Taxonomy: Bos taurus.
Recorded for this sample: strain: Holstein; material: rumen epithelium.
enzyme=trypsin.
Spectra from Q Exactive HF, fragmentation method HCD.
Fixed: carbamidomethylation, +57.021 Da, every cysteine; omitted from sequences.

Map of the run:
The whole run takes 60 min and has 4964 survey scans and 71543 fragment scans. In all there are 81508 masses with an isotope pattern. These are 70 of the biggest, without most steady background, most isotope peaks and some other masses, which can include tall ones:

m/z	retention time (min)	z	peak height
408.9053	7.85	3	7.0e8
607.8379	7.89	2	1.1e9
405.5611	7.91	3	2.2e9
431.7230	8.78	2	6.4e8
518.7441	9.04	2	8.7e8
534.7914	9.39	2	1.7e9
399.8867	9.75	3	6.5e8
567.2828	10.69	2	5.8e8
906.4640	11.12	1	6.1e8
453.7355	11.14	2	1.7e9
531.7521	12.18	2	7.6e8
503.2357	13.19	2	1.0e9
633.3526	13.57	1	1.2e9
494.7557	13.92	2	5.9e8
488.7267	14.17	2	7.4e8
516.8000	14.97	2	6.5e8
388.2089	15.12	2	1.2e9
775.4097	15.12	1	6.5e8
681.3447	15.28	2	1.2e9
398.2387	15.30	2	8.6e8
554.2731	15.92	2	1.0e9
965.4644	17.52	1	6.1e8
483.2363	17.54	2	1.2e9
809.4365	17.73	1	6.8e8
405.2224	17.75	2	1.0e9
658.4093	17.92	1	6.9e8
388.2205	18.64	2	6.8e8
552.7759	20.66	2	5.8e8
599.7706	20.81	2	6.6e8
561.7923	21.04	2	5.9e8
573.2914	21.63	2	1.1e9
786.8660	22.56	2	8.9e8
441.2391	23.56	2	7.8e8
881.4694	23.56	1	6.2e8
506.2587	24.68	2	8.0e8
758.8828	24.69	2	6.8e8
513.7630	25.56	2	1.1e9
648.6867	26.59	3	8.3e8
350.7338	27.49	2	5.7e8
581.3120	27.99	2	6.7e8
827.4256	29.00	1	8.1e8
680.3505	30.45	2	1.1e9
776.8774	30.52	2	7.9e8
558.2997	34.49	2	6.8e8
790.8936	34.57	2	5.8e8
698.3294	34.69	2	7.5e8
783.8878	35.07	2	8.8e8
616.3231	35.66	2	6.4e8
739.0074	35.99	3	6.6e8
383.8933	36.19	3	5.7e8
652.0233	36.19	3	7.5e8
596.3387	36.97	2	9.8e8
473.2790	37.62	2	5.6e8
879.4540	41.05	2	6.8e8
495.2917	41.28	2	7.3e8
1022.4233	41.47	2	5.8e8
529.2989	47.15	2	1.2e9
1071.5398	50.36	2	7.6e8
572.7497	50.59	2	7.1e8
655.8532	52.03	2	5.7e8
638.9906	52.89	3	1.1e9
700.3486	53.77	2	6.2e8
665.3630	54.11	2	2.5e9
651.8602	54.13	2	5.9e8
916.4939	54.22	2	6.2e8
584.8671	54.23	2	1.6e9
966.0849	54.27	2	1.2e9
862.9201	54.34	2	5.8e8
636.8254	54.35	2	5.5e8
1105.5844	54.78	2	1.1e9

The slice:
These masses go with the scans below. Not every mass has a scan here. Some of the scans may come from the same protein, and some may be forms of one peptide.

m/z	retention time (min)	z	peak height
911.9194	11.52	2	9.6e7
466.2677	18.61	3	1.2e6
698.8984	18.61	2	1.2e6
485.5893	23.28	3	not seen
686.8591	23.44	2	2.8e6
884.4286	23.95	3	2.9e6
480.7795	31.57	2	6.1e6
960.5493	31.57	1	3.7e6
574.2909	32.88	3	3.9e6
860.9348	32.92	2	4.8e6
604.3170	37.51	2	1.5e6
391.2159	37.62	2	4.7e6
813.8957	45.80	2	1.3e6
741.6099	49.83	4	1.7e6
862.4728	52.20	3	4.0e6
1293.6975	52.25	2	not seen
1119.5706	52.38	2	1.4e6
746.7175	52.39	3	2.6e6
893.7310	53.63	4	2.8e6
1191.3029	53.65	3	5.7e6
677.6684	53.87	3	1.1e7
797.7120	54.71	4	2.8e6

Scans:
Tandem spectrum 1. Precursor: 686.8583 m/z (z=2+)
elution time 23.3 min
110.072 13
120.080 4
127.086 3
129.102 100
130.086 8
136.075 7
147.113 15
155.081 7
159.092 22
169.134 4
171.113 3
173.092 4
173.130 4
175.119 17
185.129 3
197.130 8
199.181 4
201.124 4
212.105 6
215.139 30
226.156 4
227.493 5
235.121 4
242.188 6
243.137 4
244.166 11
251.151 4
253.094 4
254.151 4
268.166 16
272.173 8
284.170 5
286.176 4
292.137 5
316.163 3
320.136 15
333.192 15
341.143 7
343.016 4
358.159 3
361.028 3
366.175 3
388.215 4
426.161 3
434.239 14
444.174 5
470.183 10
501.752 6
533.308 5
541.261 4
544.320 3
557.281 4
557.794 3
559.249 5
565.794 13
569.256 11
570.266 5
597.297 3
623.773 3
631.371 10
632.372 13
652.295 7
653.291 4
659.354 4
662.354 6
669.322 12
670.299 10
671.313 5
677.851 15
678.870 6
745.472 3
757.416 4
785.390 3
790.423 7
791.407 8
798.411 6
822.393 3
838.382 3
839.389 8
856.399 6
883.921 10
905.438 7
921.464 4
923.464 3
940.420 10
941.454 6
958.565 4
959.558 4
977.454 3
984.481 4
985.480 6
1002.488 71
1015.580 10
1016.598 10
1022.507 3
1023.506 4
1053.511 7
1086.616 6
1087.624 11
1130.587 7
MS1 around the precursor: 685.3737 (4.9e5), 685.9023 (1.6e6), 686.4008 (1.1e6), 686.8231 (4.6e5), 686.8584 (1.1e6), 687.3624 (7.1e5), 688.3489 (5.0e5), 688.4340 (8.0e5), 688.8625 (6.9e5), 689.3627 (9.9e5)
Peaks accounted for: y1 at 147.113, y2 at 333.192, y3 at 434.239, y4 at 533.308, y5 at 662.354, y6 at 791.407, y7 at 905.438, y8 at 1002.488, y8^2 at 501.752, y9 at 1130.587, y9^2 at 565.794, b2 at 243.137, y1-H2O at 129.102, y1-NH3 at 130.086, y2-NH3 at 316.163, y8-H2O at 984.481, y8-NH3 at 985.480, y9-NH3^2 at 557.281, b7-H2O at 822.393, b8-H2O at 921.464, b9-H2O at 1022.507, b9-NH3 at 1023.506, a2 at 215.139, precursor-H2O^2 at 677.851, internal-PNE at 341.143, internal-EEV at 358.159, internal-PNEEV at 569.256, W immonium at 159.092
Peptide: ELKPNEEVTWK 99%
From: NADH dehydrogenase [ubiquinone] 1 beta subcomplex subunit 1 (NDUFB1, Q02378)

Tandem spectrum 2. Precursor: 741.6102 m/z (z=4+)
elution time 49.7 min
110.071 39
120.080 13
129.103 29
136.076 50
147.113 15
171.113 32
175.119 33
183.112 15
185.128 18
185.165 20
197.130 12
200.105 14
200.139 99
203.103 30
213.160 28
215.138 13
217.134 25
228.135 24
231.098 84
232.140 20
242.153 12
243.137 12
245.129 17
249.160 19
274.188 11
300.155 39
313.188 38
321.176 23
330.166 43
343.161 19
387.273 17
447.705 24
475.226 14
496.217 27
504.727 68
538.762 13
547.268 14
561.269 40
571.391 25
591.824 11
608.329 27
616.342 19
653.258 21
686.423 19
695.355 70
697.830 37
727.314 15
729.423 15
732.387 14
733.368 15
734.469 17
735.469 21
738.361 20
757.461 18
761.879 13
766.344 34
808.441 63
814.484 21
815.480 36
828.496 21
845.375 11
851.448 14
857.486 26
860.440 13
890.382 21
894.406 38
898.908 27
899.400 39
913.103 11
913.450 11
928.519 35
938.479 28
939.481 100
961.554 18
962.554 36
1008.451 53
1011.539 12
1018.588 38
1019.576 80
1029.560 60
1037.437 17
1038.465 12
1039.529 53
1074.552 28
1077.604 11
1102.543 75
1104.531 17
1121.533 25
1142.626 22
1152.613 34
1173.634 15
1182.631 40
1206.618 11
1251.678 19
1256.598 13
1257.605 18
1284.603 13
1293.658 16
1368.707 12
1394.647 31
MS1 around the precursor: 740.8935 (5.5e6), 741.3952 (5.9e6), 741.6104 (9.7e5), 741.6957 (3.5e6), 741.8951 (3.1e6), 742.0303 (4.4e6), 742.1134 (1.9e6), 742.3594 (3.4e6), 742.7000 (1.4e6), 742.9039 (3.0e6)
Peaks accounted for: y1 at 175.119, y2 at 232.140, y4 at 475.226, y6 at 727.314, y7 at 890.382, y8 at 1037.437, y11 at 1394.647, y11^2 at 697.830, y12^2 at 761.879, b2 at 228.135, a2 at 200.139, H immonium at 110.071, F immonium at 120.080, Y immonium at 136.076
Peptide: NIMDLYHQTEPVKPFLFYHDQN[Deamidated]GR 85%
From: Interleukin-1 (IL36A, A0AAA9TVE5)

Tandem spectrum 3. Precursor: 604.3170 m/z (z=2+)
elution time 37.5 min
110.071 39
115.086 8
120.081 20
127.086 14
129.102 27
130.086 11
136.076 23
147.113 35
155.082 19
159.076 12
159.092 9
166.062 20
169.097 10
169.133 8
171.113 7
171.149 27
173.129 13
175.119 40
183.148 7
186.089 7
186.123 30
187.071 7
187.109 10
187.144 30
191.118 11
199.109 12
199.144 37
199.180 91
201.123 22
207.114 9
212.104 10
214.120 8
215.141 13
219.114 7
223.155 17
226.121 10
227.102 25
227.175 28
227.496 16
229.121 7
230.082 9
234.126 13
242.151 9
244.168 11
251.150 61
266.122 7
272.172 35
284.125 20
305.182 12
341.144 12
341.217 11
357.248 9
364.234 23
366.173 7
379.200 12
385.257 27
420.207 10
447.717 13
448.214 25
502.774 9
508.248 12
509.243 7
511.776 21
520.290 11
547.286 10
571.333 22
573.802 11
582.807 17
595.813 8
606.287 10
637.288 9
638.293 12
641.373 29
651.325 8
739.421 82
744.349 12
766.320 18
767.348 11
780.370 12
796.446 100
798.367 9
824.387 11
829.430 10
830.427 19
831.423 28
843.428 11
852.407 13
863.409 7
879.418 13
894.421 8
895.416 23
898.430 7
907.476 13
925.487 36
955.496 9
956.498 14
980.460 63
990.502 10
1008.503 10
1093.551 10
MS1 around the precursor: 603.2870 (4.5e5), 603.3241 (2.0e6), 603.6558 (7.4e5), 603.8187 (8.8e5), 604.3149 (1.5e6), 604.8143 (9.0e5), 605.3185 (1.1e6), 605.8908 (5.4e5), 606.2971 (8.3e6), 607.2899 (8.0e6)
Peaks accounted for: y1 at 175.119, y2 at 272.172, y3 at 385.257, y4 at 571.333, y6 at 739.421, y7 at 796.446, y8 at 925.487, y9^2 at 511.776, b3 at 186.089, b8 at 637.288, y8-H2O at 907.476, y9-H2O^2 at 502.774, precursor-NH3^2 at 595.813, internal-GGP at 212.104, internal-GPE at 284.125, internal-GGPE at 341.144, internal-PEGPAW at 638.293, W immonium at 159.092
Peptide: AGGPEGPAWLPR 99%
From: Tubulin tyrosine ligase like 12 (TTLL12, Q08E58)

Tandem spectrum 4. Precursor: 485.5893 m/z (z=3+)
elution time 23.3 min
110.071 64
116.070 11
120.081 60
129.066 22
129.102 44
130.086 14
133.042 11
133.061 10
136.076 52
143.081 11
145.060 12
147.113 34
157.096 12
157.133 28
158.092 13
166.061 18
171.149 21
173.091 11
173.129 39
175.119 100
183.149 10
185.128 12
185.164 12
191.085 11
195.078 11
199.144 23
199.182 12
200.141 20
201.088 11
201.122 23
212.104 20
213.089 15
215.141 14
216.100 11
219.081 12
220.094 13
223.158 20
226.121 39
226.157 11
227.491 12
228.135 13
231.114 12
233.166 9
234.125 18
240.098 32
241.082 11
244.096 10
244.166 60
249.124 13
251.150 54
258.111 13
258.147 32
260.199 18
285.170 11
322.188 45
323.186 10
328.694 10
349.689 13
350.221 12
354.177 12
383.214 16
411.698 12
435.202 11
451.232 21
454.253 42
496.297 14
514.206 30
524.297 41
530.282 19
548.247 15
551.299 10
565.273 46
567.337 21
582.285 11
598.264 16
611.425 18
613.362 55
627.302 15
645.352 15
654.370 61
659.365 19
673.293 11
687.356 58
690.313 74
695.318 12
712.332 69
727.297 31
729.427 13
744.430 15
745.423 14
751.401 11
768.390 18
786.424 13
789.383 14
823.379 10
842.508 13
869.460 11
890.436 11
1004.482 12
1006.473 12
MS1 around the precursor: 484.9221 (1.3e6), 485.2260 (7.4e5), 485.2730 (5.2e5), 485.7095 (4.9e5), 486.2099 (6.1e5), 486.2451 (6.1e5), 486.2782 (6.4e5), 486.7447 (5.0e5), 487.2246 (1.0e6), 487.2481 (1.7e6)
Peaks accounted for: y1 at 175.119, y2 at 322.188, y4 at 530.282, y5 at 690.313, y6 at 789.383, y7 at 890.436, y8 at 1004.482, b2 at 251.150, b3 at 350.221, y1-NH3 at 158.092, y5-NH3 at 673.293, a2 at 223.158, H immonium at 110.071, F immonium at 120.081, C(cam) immonium at 133.042
Peptide: LHVVNTVCAHFR as its M+2 isotope 95%
From: Chloride intracellular channel protein 3 (CLIC3, A6QL90)

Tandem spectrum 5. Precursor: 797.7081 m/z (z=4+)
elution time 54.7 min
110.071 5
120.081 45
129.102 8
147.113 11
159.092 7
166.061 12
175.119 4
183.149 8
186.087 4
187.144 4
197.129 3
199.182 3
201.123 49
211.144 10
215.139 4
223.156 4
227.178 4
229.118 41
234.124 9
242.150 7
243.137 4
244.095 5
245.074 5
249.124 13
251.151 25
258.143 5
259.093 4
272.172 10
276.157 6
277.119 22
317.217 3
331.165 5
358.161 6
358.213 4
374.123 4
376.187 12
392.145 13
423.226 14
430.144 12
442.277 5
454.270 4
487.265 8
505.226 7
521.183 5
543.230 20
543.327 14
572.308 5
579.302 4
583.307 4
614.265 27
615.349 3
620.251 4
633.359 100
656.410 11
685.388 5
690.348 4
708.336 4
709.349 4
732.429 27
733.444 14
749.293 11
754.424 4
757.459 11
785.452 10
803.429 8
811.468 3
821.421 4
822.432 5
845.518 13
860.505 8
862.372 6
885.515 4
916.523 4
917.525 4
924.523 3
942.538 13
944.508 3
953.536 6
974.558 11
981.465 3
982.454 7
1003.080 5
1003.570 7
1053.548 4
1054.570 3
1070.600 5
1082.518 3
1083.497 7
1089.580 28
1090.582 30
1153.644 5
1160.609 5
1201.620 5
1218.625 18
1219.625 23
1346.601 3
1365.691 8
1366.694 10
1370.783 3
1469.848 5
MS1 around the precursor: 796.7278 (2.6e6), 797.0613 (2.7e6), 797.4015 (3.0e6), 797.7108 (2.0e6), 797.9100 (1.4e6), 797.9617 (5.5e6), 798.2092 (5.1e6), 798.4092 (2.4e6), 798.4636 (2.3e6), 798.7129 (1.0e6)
Peaks accounted for: y1 at 175.119, y2 at 272.172, y4 at 442.277, y5 at 543.327, y6 at 656.410, y7 at 757.459, y8 at 885.515, y9 at 942.538, y10 at 1070.600, b2 at 251.151, b12 at 1370.783, b13^2 at 754.424, b15^2 at 860.505, b16^2 at 953.536, b17^2 at 1003.080, y9-H2O at 924.523, y12-NH3^2 at 633.359, a2 at 223.156, H immonium at 110.071, W immonium at 159.092
Peptide: IHPILVNIQDINHLVWVLQGQTLTAVPR 99%
From: Interleukin-1 (IL36A, A0AAA9TVE5)

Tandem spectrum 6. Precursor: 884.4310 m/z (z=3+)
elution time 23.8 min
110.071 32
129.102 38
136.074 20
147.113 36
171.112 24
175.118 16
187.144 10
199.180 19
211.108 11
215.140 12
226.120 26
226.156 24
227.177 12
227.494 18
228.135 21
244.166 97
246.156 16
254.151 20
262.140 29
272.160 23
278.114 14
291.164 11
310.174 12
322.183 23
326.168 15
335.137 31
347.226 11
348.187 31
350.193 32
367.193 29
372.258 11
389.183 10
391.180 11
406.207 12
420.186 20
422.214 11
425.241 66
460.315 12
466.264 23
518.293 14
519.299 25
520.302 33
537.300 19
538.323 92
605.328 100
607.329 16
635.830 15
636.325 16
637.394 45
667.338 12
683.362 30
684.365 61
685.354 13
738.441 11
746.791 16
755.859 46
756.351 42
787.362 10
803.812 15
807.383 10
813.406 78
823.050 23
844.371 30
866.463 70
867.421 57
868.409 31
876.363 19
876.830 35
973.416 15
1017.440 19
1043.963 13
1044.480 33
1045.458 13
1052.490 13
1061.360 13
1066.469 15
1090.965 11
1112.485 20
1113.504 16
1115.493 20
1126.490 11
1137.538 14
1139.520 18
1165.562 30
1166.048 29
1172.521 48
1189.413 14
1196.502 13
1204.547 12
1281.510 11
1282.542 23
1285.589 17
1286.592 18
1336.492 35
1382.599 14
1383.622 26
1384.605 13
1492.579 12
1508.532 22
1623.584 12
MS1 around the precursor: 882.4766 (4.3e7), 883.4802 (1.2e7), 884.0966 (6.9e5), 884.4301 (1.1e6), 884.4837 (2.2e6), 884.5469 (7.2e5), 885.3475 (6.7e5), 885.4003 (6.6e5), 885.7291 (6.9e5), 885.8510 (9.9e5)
Peaks accounted for: y1 at 147.113, y2 at 244.166, y3 at 372.258, y10^2 at 635.830, y17^2 at 1044.480, y20^2 at 1165.562, y21^3 at 823.050, b3 at 322.183, b11 at 1137.538, b18^2 at 1017.440, b19^2 at 1090.965, b21^2 at 1204.547, y1-H2O at 129.102, y2-H2O at 226.156, H immonium at 110.071
Peptide: LAHGGQVN[Deamidated]LDMEDHRDEDFVKPK 45% / LAHGGQVNLDMEDHRDEDFVKPK as its M+1 isotope 10%
A deamidated peptide is hard to tell from a heavier isotope of the unmodified one.
From: NSFL1 cofactor p47 (NSFL1C, Q3SZC4), if the peptide is right

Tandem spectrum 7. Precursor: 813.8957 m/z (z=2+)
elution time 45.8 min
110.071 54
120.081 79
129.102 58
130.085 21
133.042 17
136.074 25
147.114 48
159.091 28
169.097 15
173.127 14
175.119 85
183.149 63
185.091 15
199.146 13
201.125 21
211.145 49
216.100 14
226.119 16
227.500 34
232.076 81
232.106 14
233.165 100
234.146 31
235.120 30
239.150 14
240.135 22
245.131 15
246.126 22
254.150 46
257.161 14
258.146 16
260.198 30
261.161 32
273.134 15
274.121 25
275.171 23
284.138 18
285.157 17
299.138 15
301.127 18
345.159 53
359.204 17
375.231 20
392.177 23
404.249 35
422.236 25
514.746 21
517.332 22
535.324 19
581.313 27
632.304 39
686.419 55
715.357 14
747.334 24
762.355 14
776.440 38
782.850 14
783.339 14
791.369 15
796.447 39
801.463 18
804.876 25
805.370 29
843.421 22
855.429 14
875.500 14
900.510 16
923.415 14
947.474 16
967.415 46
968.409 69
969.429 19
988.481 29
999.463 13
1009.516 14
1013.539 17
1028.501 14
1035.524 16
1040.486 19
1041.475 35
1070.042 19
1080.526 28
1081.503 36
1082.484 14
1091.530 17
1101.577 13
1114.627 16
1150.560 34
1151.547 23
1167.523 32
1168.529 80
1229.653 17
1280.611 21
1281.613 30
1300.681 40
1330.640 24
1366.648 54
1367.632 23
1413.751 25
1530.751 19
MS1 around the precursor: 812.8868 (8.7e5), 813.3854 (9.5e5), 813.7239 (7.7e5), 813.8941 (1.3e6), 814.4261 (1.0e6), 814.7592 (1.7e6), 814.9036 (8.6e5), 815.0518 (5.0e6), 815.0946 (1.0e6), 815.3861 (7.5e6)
Peaks accounted for: y1 at 147.114, y2 at 234.146, y4 at 404.249, y5 at 517.332, y7 at 776.440, y8 at 875.500, y9 at 1035.524, y10 at 1150.560, y12 at 1366.648, b2 at 261.161, y1-H2O at 129.102, y1-NH3 at 130.085, a2 at 233.165, precursor-H2O^2 at 804.876, precursor-NH3^2 at 805.370, internal-GIS-H2O at 240.135, internal-GIS at 258.146, F immonium at 120.081, C(cam) immonium at 133.042
Peptide: FLSEDCVCVLGISK 99%
From: ATP-dependent 6-phosphofructokinase (PFKP, E1BCW3)

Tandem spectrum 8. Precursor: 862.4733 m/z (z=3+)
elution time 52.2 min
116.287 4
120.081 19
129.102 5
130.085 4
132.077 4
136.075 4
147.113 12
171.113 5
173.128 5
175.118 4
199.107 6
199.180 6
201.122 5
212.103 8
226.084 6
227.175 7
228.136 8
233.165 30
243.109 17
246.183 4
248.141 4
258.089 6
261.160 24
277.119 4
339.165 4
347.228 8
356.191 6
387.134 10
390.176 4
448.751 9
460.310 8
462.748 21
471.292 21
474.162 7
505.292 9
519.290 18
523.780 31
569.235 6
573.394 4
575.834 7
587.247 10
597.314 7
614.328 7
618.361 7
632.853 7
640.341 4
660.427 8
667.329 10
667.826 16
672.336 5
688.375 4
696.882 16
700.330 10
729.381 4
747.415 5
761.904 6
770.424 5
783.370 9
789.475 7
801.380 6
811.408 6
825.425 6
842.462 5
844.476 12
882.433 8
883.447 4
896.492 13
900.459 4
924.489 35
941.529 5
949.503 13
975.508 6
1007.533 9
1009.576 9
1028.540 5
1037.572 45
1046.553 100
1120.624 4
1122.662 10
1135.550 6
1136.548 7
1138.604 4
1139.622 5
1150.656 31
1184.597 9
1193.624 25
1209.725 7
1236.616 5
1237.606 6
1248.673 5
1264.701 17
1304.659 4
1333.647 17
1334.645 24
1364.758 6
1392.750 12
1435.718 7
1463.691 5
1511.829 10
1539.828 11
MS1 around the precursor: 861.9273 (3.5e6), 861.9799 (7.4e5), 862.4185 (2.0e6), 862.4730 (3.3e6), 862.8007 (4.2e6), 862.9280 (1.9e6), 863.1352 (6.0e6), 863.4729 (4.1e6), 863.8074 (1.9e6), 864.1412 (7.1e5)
Peaks accounted for: y1 at 147.113, y2 at 246.183, y3 at 347.228, y4 at 460.310, y5 at 573.394, y6 at 660.427, y7 at 789.475, y8 at 949.503, y9 at 1046.553, y9^2 at 523.780, y10 at 1193.624, y10^2 at 597.314, y12 at 1435.718, b2 at 201.122, b5 at 614.328, b6^2 at 356.191, b7 at 825.425, b8 at 924.489, b8^2 at 462.748, b9 at 1037.572, b9^2 at 519.290, b10 at 1150.656, b10^2 at 575.834, b11 at 1264.701, b11^2 at 632.853, b12 at 1392.750, b12^2 at 696.882, b13 at 1539.828, b13^2 at 770.424, y1-H2O at 129.102, y1-NH3 at 130.085, y9-H2O at 1028.540, y11-NH3 at 1304.659, b12-NH3^2 at 688.375, b13-NH3^2 at 761.904, a2 at 173.128, a8 at 896.492, a9 at 1009.576, a10 at 1122.662, a12 at 1364.758, a13 at 1511.829, internal-LL-CO at 199.180, internal-PN at 212.103, internal-LL at 227.175, internal-LN at 228.136, internal-NQ at 243.109, internal-PC at 258.089, internal-PCE at 387.134, internal-NQF at 390.176, internal-PCES at 474.162, internal-PCESL at 587.247, internal-PCESLL at 700.330, F immonium at 120.081
Peptide: LSQERPNVLLNQFPCESLLTVK 90%
From: Tubulin tyrosine ligase like 12 (TTLL12, Q08E58)
Another precursor seems to contribute: KEVGDVTIVVNNAGAIYPADLLSTK, charge 3, m/z 863.14; its peaks: b7 at 729.381, b8 at 842.462, y8 at 844.476, b9 at 941.529, y9 at 1007.533, y10 at 1120.624

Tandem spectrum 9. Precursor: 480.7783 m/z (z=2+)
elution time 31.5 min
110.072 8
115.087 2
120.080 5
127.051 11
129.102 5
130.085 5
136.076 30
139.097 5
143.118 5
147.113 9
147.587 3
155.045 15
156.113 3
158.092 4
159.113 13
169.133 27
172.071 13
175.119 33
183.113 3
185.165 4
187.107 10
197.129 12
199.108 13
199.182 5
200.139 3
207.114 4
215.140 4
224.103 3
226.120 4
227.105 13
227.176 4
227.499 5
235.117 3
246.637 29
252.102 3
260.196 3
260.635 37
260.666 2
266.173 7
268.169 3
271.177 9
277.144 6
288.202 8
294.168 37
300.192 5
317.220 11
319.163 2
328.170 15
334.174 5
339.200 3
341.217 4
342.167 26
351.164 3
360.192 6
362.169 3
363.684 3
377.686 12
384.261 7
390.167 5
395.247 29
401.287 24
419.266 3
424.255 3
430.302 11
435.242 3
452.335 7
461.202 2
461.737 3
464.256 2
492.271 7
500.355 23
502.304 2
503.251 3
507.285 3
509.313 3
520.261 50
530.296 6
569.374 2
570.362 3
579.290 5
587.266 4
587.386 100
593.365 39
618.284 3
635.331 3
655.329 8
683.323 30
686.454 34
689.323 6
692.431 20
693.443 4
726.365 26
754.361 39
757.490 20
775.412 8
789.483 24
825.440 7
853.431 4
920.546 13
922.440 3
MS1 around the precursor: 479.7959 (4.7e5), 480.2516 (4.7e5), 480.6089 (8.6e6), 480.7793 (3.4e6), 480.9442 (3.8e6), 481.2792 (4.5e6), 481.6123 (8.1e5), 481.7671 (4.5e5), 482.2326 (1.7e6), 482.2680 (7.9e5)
Peaks accounted for: y1 at 147.113, y2 at 260.196, y3 at 317.220, y4 at 430.302, y5 at 593.365, y6 at 692.431, y7 at 789.483, y7^2 at 395.247, b2 at 172.071, y1-H2O at 129.102, y1-NH3 at 130.085, y3-NH3 at 300.192, b2-NH3 at 155.045, b4-NH3 at 351.164, Y immonium at 136.076
Peptide: GNPVYLGLK 99%
From: Interleukin-1 (IL36A, A0AAA9TVE5)
Another precursor seems to contribute: RHPEYAVSVLLR, charge 3, m/z 480.61; its peaks: y1 at 175.119, y2 at 288.202, b2 at 294.168, y3 at 401.287, y4 at 500.355, b4 at 520.261, y5 at 587.386, b5 at 683.323, y6 at 686.454, b6 at 754.361, y7 at 757.490, b7 at 853.431

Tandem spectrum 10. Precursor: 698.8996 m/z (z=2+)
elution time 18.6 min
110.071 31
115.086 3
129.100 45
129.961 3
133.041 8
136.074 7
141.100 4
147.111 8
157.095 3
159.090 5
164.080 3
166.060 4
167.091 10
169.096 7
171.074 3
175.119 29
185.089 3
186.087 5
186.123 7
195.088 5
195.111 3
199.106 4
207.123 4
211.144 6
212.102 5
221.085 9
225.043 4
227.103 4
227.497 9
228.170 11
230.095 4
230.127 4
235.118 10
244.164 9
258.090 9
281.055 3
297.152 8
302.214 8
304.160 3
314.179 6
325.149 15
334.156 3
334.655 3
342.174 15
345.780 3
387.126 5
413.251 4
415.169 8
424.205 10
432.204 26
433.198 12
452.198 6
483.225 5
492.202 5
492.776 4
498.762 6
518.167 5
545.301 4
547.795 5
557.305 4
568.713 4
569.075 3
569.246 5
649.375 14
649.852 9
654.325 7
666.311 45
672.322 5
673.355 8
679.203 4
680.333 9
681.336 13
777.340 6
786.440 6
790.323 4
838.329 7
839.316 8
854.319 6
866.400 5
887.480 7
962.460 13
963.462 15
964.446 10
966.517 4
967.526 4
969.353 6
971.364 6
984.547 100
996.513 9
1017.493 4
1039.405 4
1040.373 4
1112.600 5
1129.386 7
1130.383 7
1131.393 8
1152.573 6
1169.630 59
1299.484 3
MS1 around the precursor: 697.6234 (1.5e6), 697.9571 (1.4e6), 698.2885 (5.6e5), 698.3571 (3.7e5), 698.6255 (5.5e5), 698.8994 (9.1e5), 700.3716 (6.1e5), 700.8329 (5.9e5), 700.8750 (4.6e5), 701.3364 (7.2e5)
Peaks accounted for: y1 at 175.119, y2 at 304.160, y4 at 545.301, y5 at 673.355, y6 at 786.440, y7 at 887.480, y8 at 984.547, y8^2 at 492.776, y9 at 1112.600, y10 at 1169.630, y11^2 at 649.375, b2 at 228.170, b4 at 413.251, y8-NH3 at 967.526, y9-H2O^2 at 547.795, b2-NH3 at 211.144, internal-KGQ at 314.179
Peptide: VKGQPTLQLQER 99%
From: Interleukin-1 (IL36A, A0AAA9TVE5)

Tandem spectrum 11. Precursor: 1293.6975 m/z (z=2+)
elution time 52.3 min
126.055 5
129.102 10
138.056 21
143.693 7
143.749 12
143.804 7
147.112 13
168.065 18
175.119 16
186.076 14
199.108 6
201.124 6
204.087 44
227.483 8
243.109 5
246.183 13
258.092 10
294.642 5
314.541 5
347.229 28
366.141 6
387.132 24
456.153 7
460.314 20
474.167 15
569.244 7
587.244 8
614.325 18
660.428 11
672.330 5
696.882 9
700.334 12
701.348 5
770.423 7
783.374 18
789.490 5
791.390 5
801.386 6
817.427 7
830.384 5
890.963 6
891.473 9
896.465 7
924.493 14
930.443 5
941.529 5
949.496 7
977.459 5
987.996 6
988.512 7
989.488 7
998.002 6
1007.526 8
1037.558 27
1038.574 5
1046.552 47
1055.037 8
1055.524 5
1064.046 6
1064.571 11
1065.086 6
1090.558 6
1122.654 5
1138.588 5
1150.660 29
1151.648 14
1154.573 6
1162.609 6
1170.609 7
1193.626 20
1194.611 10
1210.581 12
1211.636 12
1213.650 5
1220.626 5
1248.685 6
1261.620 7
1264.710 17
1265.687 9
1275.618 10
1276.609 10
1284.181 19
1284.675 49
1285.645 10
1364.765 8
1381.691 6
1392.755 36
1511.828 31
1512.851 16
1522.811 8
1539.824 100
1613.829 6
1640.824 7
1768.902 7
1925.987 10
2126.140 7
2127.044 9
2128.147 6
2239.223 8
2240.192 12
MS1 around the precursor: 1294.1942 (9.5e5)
Peaks accounted for: y1 at 147.112, y2 at 246.183, y3 at 347.229, y4 at 460.314, y6 at 660.428, y8 at 949.496, y9 at 1046.552, y10 at 1193.626, y18 at 2128.147, y18^2 at 1064.571, b2 at 201.124, b5 at 614.325, b8 at 924.493, b9 at 1037.558, b10 at 1150.660, b11 at 1264.710, b12 at 1392.755, b12^2 at 696.882, b13 at 1539.824, b13^2 at 770.423, b16 at 1925.987, b20^2 at 1170.609, y1-H2O at 129.102, y19-H2O at 2239.223, y19-NH3 at 2240.192, b13-NH3 at 1522.811, b17-H2O^2 at 998.002, b18-NH3^2 at 1055.037, b21-NH3^2 at 1211.636, a12 at 1364.765, a13 at 1511.828, precursor-H2O^2 at 1284.181, precursor-NH3^2 at 1284.675, internal-NQ at 243.109, internal-PC at 258.092, internal-PCE at 387.132, internal-PCES at 474.167, internal-PCESLL at 700.334
Peptide: LSQERPNVLLNQFPCESLLTVK as its M+1 isotope 99%
From: Tubulin tyrosine ligase like 12 (TTLL12, Q08E58)

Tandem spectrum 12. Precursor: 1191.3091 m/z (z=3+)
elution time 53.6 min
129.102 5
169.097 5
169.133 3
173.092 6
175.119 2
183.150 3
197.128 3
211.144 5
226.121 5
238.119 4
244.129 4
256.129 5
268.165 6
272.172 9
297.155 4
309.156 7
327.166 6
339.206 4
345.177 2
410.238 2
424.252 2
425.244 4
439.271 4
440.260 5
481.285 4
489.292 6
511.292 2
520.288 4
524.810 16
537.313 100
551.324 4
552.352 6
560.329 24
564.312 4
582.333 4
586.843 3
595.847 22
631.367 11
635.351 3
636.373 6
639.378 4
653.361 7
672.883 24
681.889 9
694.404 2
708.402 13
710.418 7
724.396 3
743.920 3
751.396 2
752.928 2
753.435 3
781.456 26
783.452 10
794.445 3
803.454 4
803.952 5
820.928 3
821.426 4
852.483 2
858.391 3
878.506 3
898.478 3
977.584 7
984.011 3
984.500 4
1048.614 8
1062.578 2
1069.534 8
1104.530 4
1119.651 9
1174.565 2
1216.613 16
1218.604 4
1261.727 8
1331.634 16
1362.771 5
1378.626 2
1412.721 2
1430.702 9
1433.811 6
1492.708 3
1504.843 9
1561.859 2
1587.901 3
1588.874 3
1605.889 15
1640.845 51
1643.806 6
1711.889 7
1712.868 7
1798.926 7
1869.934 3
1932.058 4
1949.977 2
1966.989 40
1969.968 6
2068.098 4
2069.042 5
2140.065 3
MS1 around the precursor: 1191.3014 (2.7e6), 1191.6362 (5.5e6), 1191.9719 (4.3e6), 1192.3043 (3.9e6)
Peaks accounted for: y1 at 175.119, y2 at 272.172, y4 at 440.260, y5 at 537.313, y6 at 636.373, y7 at 783.452, y8 at 898.478, y10 at 1069.534, y11 at 1216.613, y12 at 1331.634, y13 at 1430.702, y15 at 1640.845, y15^2 at 820.928, y16 at 1711.889, y17 at 1798.926, y18 at 1869.934, y19 at 1966.989, y19^2 at 984.011, b5 at 439.271, b6 at 552.352, b7 at 639.378, b8 at 710.418, b9 at 781.456, b10 at 878.506, b11 at 977.584, b11^2 at 489.292, b12 at 1048.614, b12^2 at 524.810, b13 at 1119.651, b13^2 at 560.329, b14^2 at 595.847, b15 at 1261.727, b15^2 at 631.367, b16 at 1362.771, b16^2 at 681.889, b17 at 1433.811, b18 at 1504.843, b18^2 at 752.928, b19 at 1605.889, b19^2 at 803.454, b23 at 1932.058, y5-NH3 at 520.288, y19-NH3 at 1949.977, y25-NH3^2 at 1218.604, b6-NH3^2 at 268.165, b13-H2O^2 at 551.324, b14-H2O^2 at 586.843, b16-H2O^2 at 672.883, b17-H2O^2 at 708.402, b18-H2O^2 at 743.920, b19-H2O at 1587.901, b19-NH3 at 1588.874, b19-H2O^2 at 794.445, internal-PA at 169.097, internal-PV-CO at 169.133, internal-AT at 173.092, internal-PL-CO at 183.150, internal-PV at 197.128, internal-PL at 211.144, internal-PAS-H2O at 238.119, internal-AAT at 244.129, internal-PAS at 256.129, internal-SAAP at 327.166, internal-TAAT at 345.177, internal-PVAAA at 410.238, internal-PAAAL at 424.252, b18^2+i at 753.435, b19^2+i at 803.952, y15^2+i at 821.426
Peptide: KPAAALSAAPVAAAATAATPASAPLVDFGNDFVPPAPR 99%
From: Reticulon (RTN4, F1N405)

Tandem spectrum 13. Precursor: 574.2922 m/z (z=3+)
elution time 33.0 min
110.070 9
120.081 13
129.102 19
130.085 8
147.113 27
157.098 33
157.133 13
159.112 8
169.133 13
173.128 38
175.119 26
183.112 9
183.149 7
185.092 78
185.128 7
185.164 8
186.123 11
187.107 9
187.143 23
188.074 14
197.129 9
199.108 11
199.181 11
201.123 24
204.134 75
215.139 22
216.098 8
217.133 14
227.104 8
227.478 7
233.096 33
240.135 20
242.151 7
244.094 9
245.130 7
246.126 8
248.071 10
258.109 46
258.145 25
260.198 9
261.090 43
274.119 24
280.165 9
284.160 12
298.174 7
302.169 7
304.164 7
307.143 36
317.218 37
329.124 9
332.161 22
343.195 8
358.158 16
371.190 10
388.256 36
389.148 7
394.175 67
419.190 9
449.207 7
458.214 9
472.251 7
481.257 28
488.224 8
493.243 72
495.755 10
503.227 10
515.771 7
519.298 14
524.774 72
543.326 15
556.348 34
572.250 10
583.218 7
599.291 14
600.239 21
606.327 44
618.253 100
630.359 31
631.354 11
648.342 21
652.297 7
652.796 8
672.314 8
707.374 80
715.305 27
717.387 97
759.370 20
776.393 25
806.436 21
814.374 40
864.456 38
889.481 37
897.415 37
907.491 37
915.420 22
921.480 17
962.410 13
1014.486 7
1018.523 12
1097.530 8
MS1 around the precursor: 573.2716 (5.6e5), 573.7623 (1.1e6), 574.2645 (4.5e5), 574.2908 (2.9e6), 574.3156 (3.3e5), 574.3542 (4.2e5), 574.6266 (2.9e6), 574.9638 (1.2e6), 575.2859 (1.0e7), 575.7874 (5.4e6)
Peaks accounted for: y1 at 147.113, y2 at 307.143, y3 at 394.175, y4 at 493.243, y5 at 606.327, y6 at 707.374, y7 at 806.436, y8 at 907.491, b4 at 503.227, b5 at 618.253, b6 at 715.305, b6^2 at 358.158, b7 at 814.374, b8 at 915.420, b8^2 at 458.214, b9 at 1014.486, y1-H2O at 129.102, y1-NH3 at 130.085, y8-H2O at 889.481, b2-NH3 at 227.104, b5-H2O at 600.239, b8-H2O at 897.415, b8-H2O^2 at 449.207, b10-H2O at 1097.530, internal-PVT-H2O at 280.165, internal-TVT-H2O at 284.160, internal-PVT at 298.174, internal-TVT at 302.169
Peptide: KDQMDPVTVTLVSCK 99%
From: Interleukin-1 (IL36A, A0AAA9TVE5)

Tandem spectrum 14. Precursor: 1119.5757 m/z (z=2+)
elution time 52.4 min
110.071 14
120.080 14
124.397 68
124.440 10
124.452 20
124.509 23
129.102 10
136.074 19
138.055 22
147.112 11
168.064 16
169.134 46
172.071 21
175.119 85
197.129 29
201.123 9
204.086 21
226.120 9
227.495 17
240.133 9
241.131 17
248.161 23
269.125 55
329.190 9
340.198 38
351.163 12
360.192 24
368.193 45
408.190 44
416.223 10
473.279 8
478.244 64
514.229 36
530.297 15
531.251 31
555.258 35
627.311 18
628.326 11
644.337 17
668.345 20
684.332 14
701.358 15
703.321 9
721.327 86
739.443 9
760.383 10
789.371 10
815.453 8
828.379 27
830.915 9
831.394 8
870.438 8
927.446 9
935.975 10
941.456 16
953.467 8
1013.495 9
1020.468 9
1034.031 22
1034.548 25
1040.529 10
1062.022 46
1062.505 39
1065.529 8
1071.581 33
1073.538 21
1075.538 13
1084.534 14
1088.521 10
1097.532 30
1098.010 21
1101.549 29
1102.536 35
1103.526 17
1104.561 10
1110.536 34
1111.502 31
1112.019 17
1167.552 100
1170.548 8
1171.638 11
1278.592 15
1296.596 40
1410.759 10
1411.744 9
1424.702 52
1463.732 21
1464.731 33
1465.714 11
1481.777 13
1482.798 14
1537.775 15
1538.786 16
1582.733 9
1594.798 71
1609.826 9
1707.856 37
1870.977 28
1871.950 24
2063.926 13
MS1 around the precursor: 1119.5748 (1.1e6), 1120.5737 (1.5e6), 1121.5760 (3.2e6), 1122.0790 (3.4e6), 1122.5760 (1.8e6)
Compared with scan 9, this peptide measures about 1277.59 Da heavier. Shared peaks include that scan's b2 and y1. Moved by the same mass, divided by the ion's charge: scan 9's y2 to 1537.775 (y12 here), y3 to 1594.798 (y13 here), y7^2 to 1034.031 (y17^2 here).
Peaks accounted for: y1 at 147.112, y2 at 248.161, y3 at 408.190, y4 at 555.258, y5 at 668.345, y6 at 828.379, y7 at 941.456, y9 at 1167.552, y10 at 1296.596, y11 at 1424.702, y12 at 1537.775, y13 at 1594.798, y14 at 1707.856, y15^2 at 935.975, y17^2 at 1034.031, b2 at 172.071, b3 at 269.125, b4 at 368.193, b5 at 531.251, b6 at 644.337, b7 at 701.358, b10 at 1071.581, b13 at 1410.759, y1-H2O at 129.102, y10-H2O at 1278.592, y12-H2O^2 at 760.383, y15-NH3^2 at 927.446, b4-NH3 at 351.163, b5-NH3 at 514.229, b6-NH3 at 627.311, b7-NH3 at 684.332, a3 at 241.131, a4 at 340.198, internal-PV-CO at 169.134, internal-PV at 197.129, internal-PVY at 360.192, internal-PVYLG at 530.297, F immonium at 120.080, Y immonium at 136.074, y12+i at 1538.786
Peptide: GNPVYLGLKEPELCLFCTK 99%
From: Interleukin-1 (IL36A, A0AAA9TVE5)

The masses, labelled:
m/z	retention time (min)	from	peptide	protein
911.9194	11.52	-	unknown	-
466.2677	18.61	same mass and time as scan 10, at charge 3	VKGQPTLQLQER	IL36A
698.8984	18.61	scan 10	VKGQPTLQLQER	IL36A
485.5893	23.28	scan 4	LHVVNTVCAHFR as its M+2 isotope	CLIC3
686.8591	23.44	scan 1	ELKPNEEVTWK	NDUFB1
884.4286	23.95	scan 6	LAHGGQVN[Deamidated]LDMEDHRDEDFVKPK (only a guess)	NSFL1C, if the peptide is right
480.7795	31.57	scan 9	GNPVYLGLK	IL36A
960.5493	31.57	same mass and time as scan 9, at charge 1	GNPVYLGLK	IL36A
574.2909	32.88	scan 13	KDQMDPVTVTLVSCK	IL36A
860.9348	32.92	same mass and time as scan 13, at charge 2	KDQMDPVTVTLVSCK	IL36A
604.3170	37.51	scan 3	AGGPEGPAWLPR	TTLL12
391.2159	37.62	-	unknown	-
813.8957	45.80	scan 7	FLSEDCVCVLGISK	PFKP
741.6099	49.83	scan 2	NIMDLYHQTEPVKPFLFYHDQN[Deamidated]GR	IL36A
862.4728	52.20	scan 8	LSQERPNVLLNQFPCESLLTVK	TTLL12
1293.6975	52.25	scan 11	LSQERPNVLLNQFPCESLLTVK as its M+1 isotope	TTLL12
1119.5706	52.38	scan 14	GNPVYLGLKEPELCLFCTK	IL36A
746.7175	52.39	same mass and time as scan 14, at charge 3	GNPVYLGLKEPELCLFCTK	IL36A
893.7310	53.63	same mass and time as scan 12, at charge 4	KPAAALSAAPVAAAATAATPASAPLVDFGNDFVPPAPR	RTN4
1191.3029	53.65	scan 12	KPAAALSAAPVAAAATAATPASAPLVDFGNDFVPPAPR	RTN4
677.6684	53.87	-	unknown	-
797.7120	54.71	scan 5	IHPILVNIQDINHLVWVLQGQTLTAVPR	IL36A

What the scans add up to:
- Scans 2, 5, 9, 10, 13 and 14: 6 peptides of Interleukin-1 (IL36A, A0AAA9TVE5). These scans cover residues 27-69 and 79-133 of its 178 residues.
- Scans 3, 8 and 11: 2 peptides of Tubulin tyrosine ligase like 12 (TTLL12, Q08E58). These scans cover residues 358-379 and 389-400 of its 655 residues.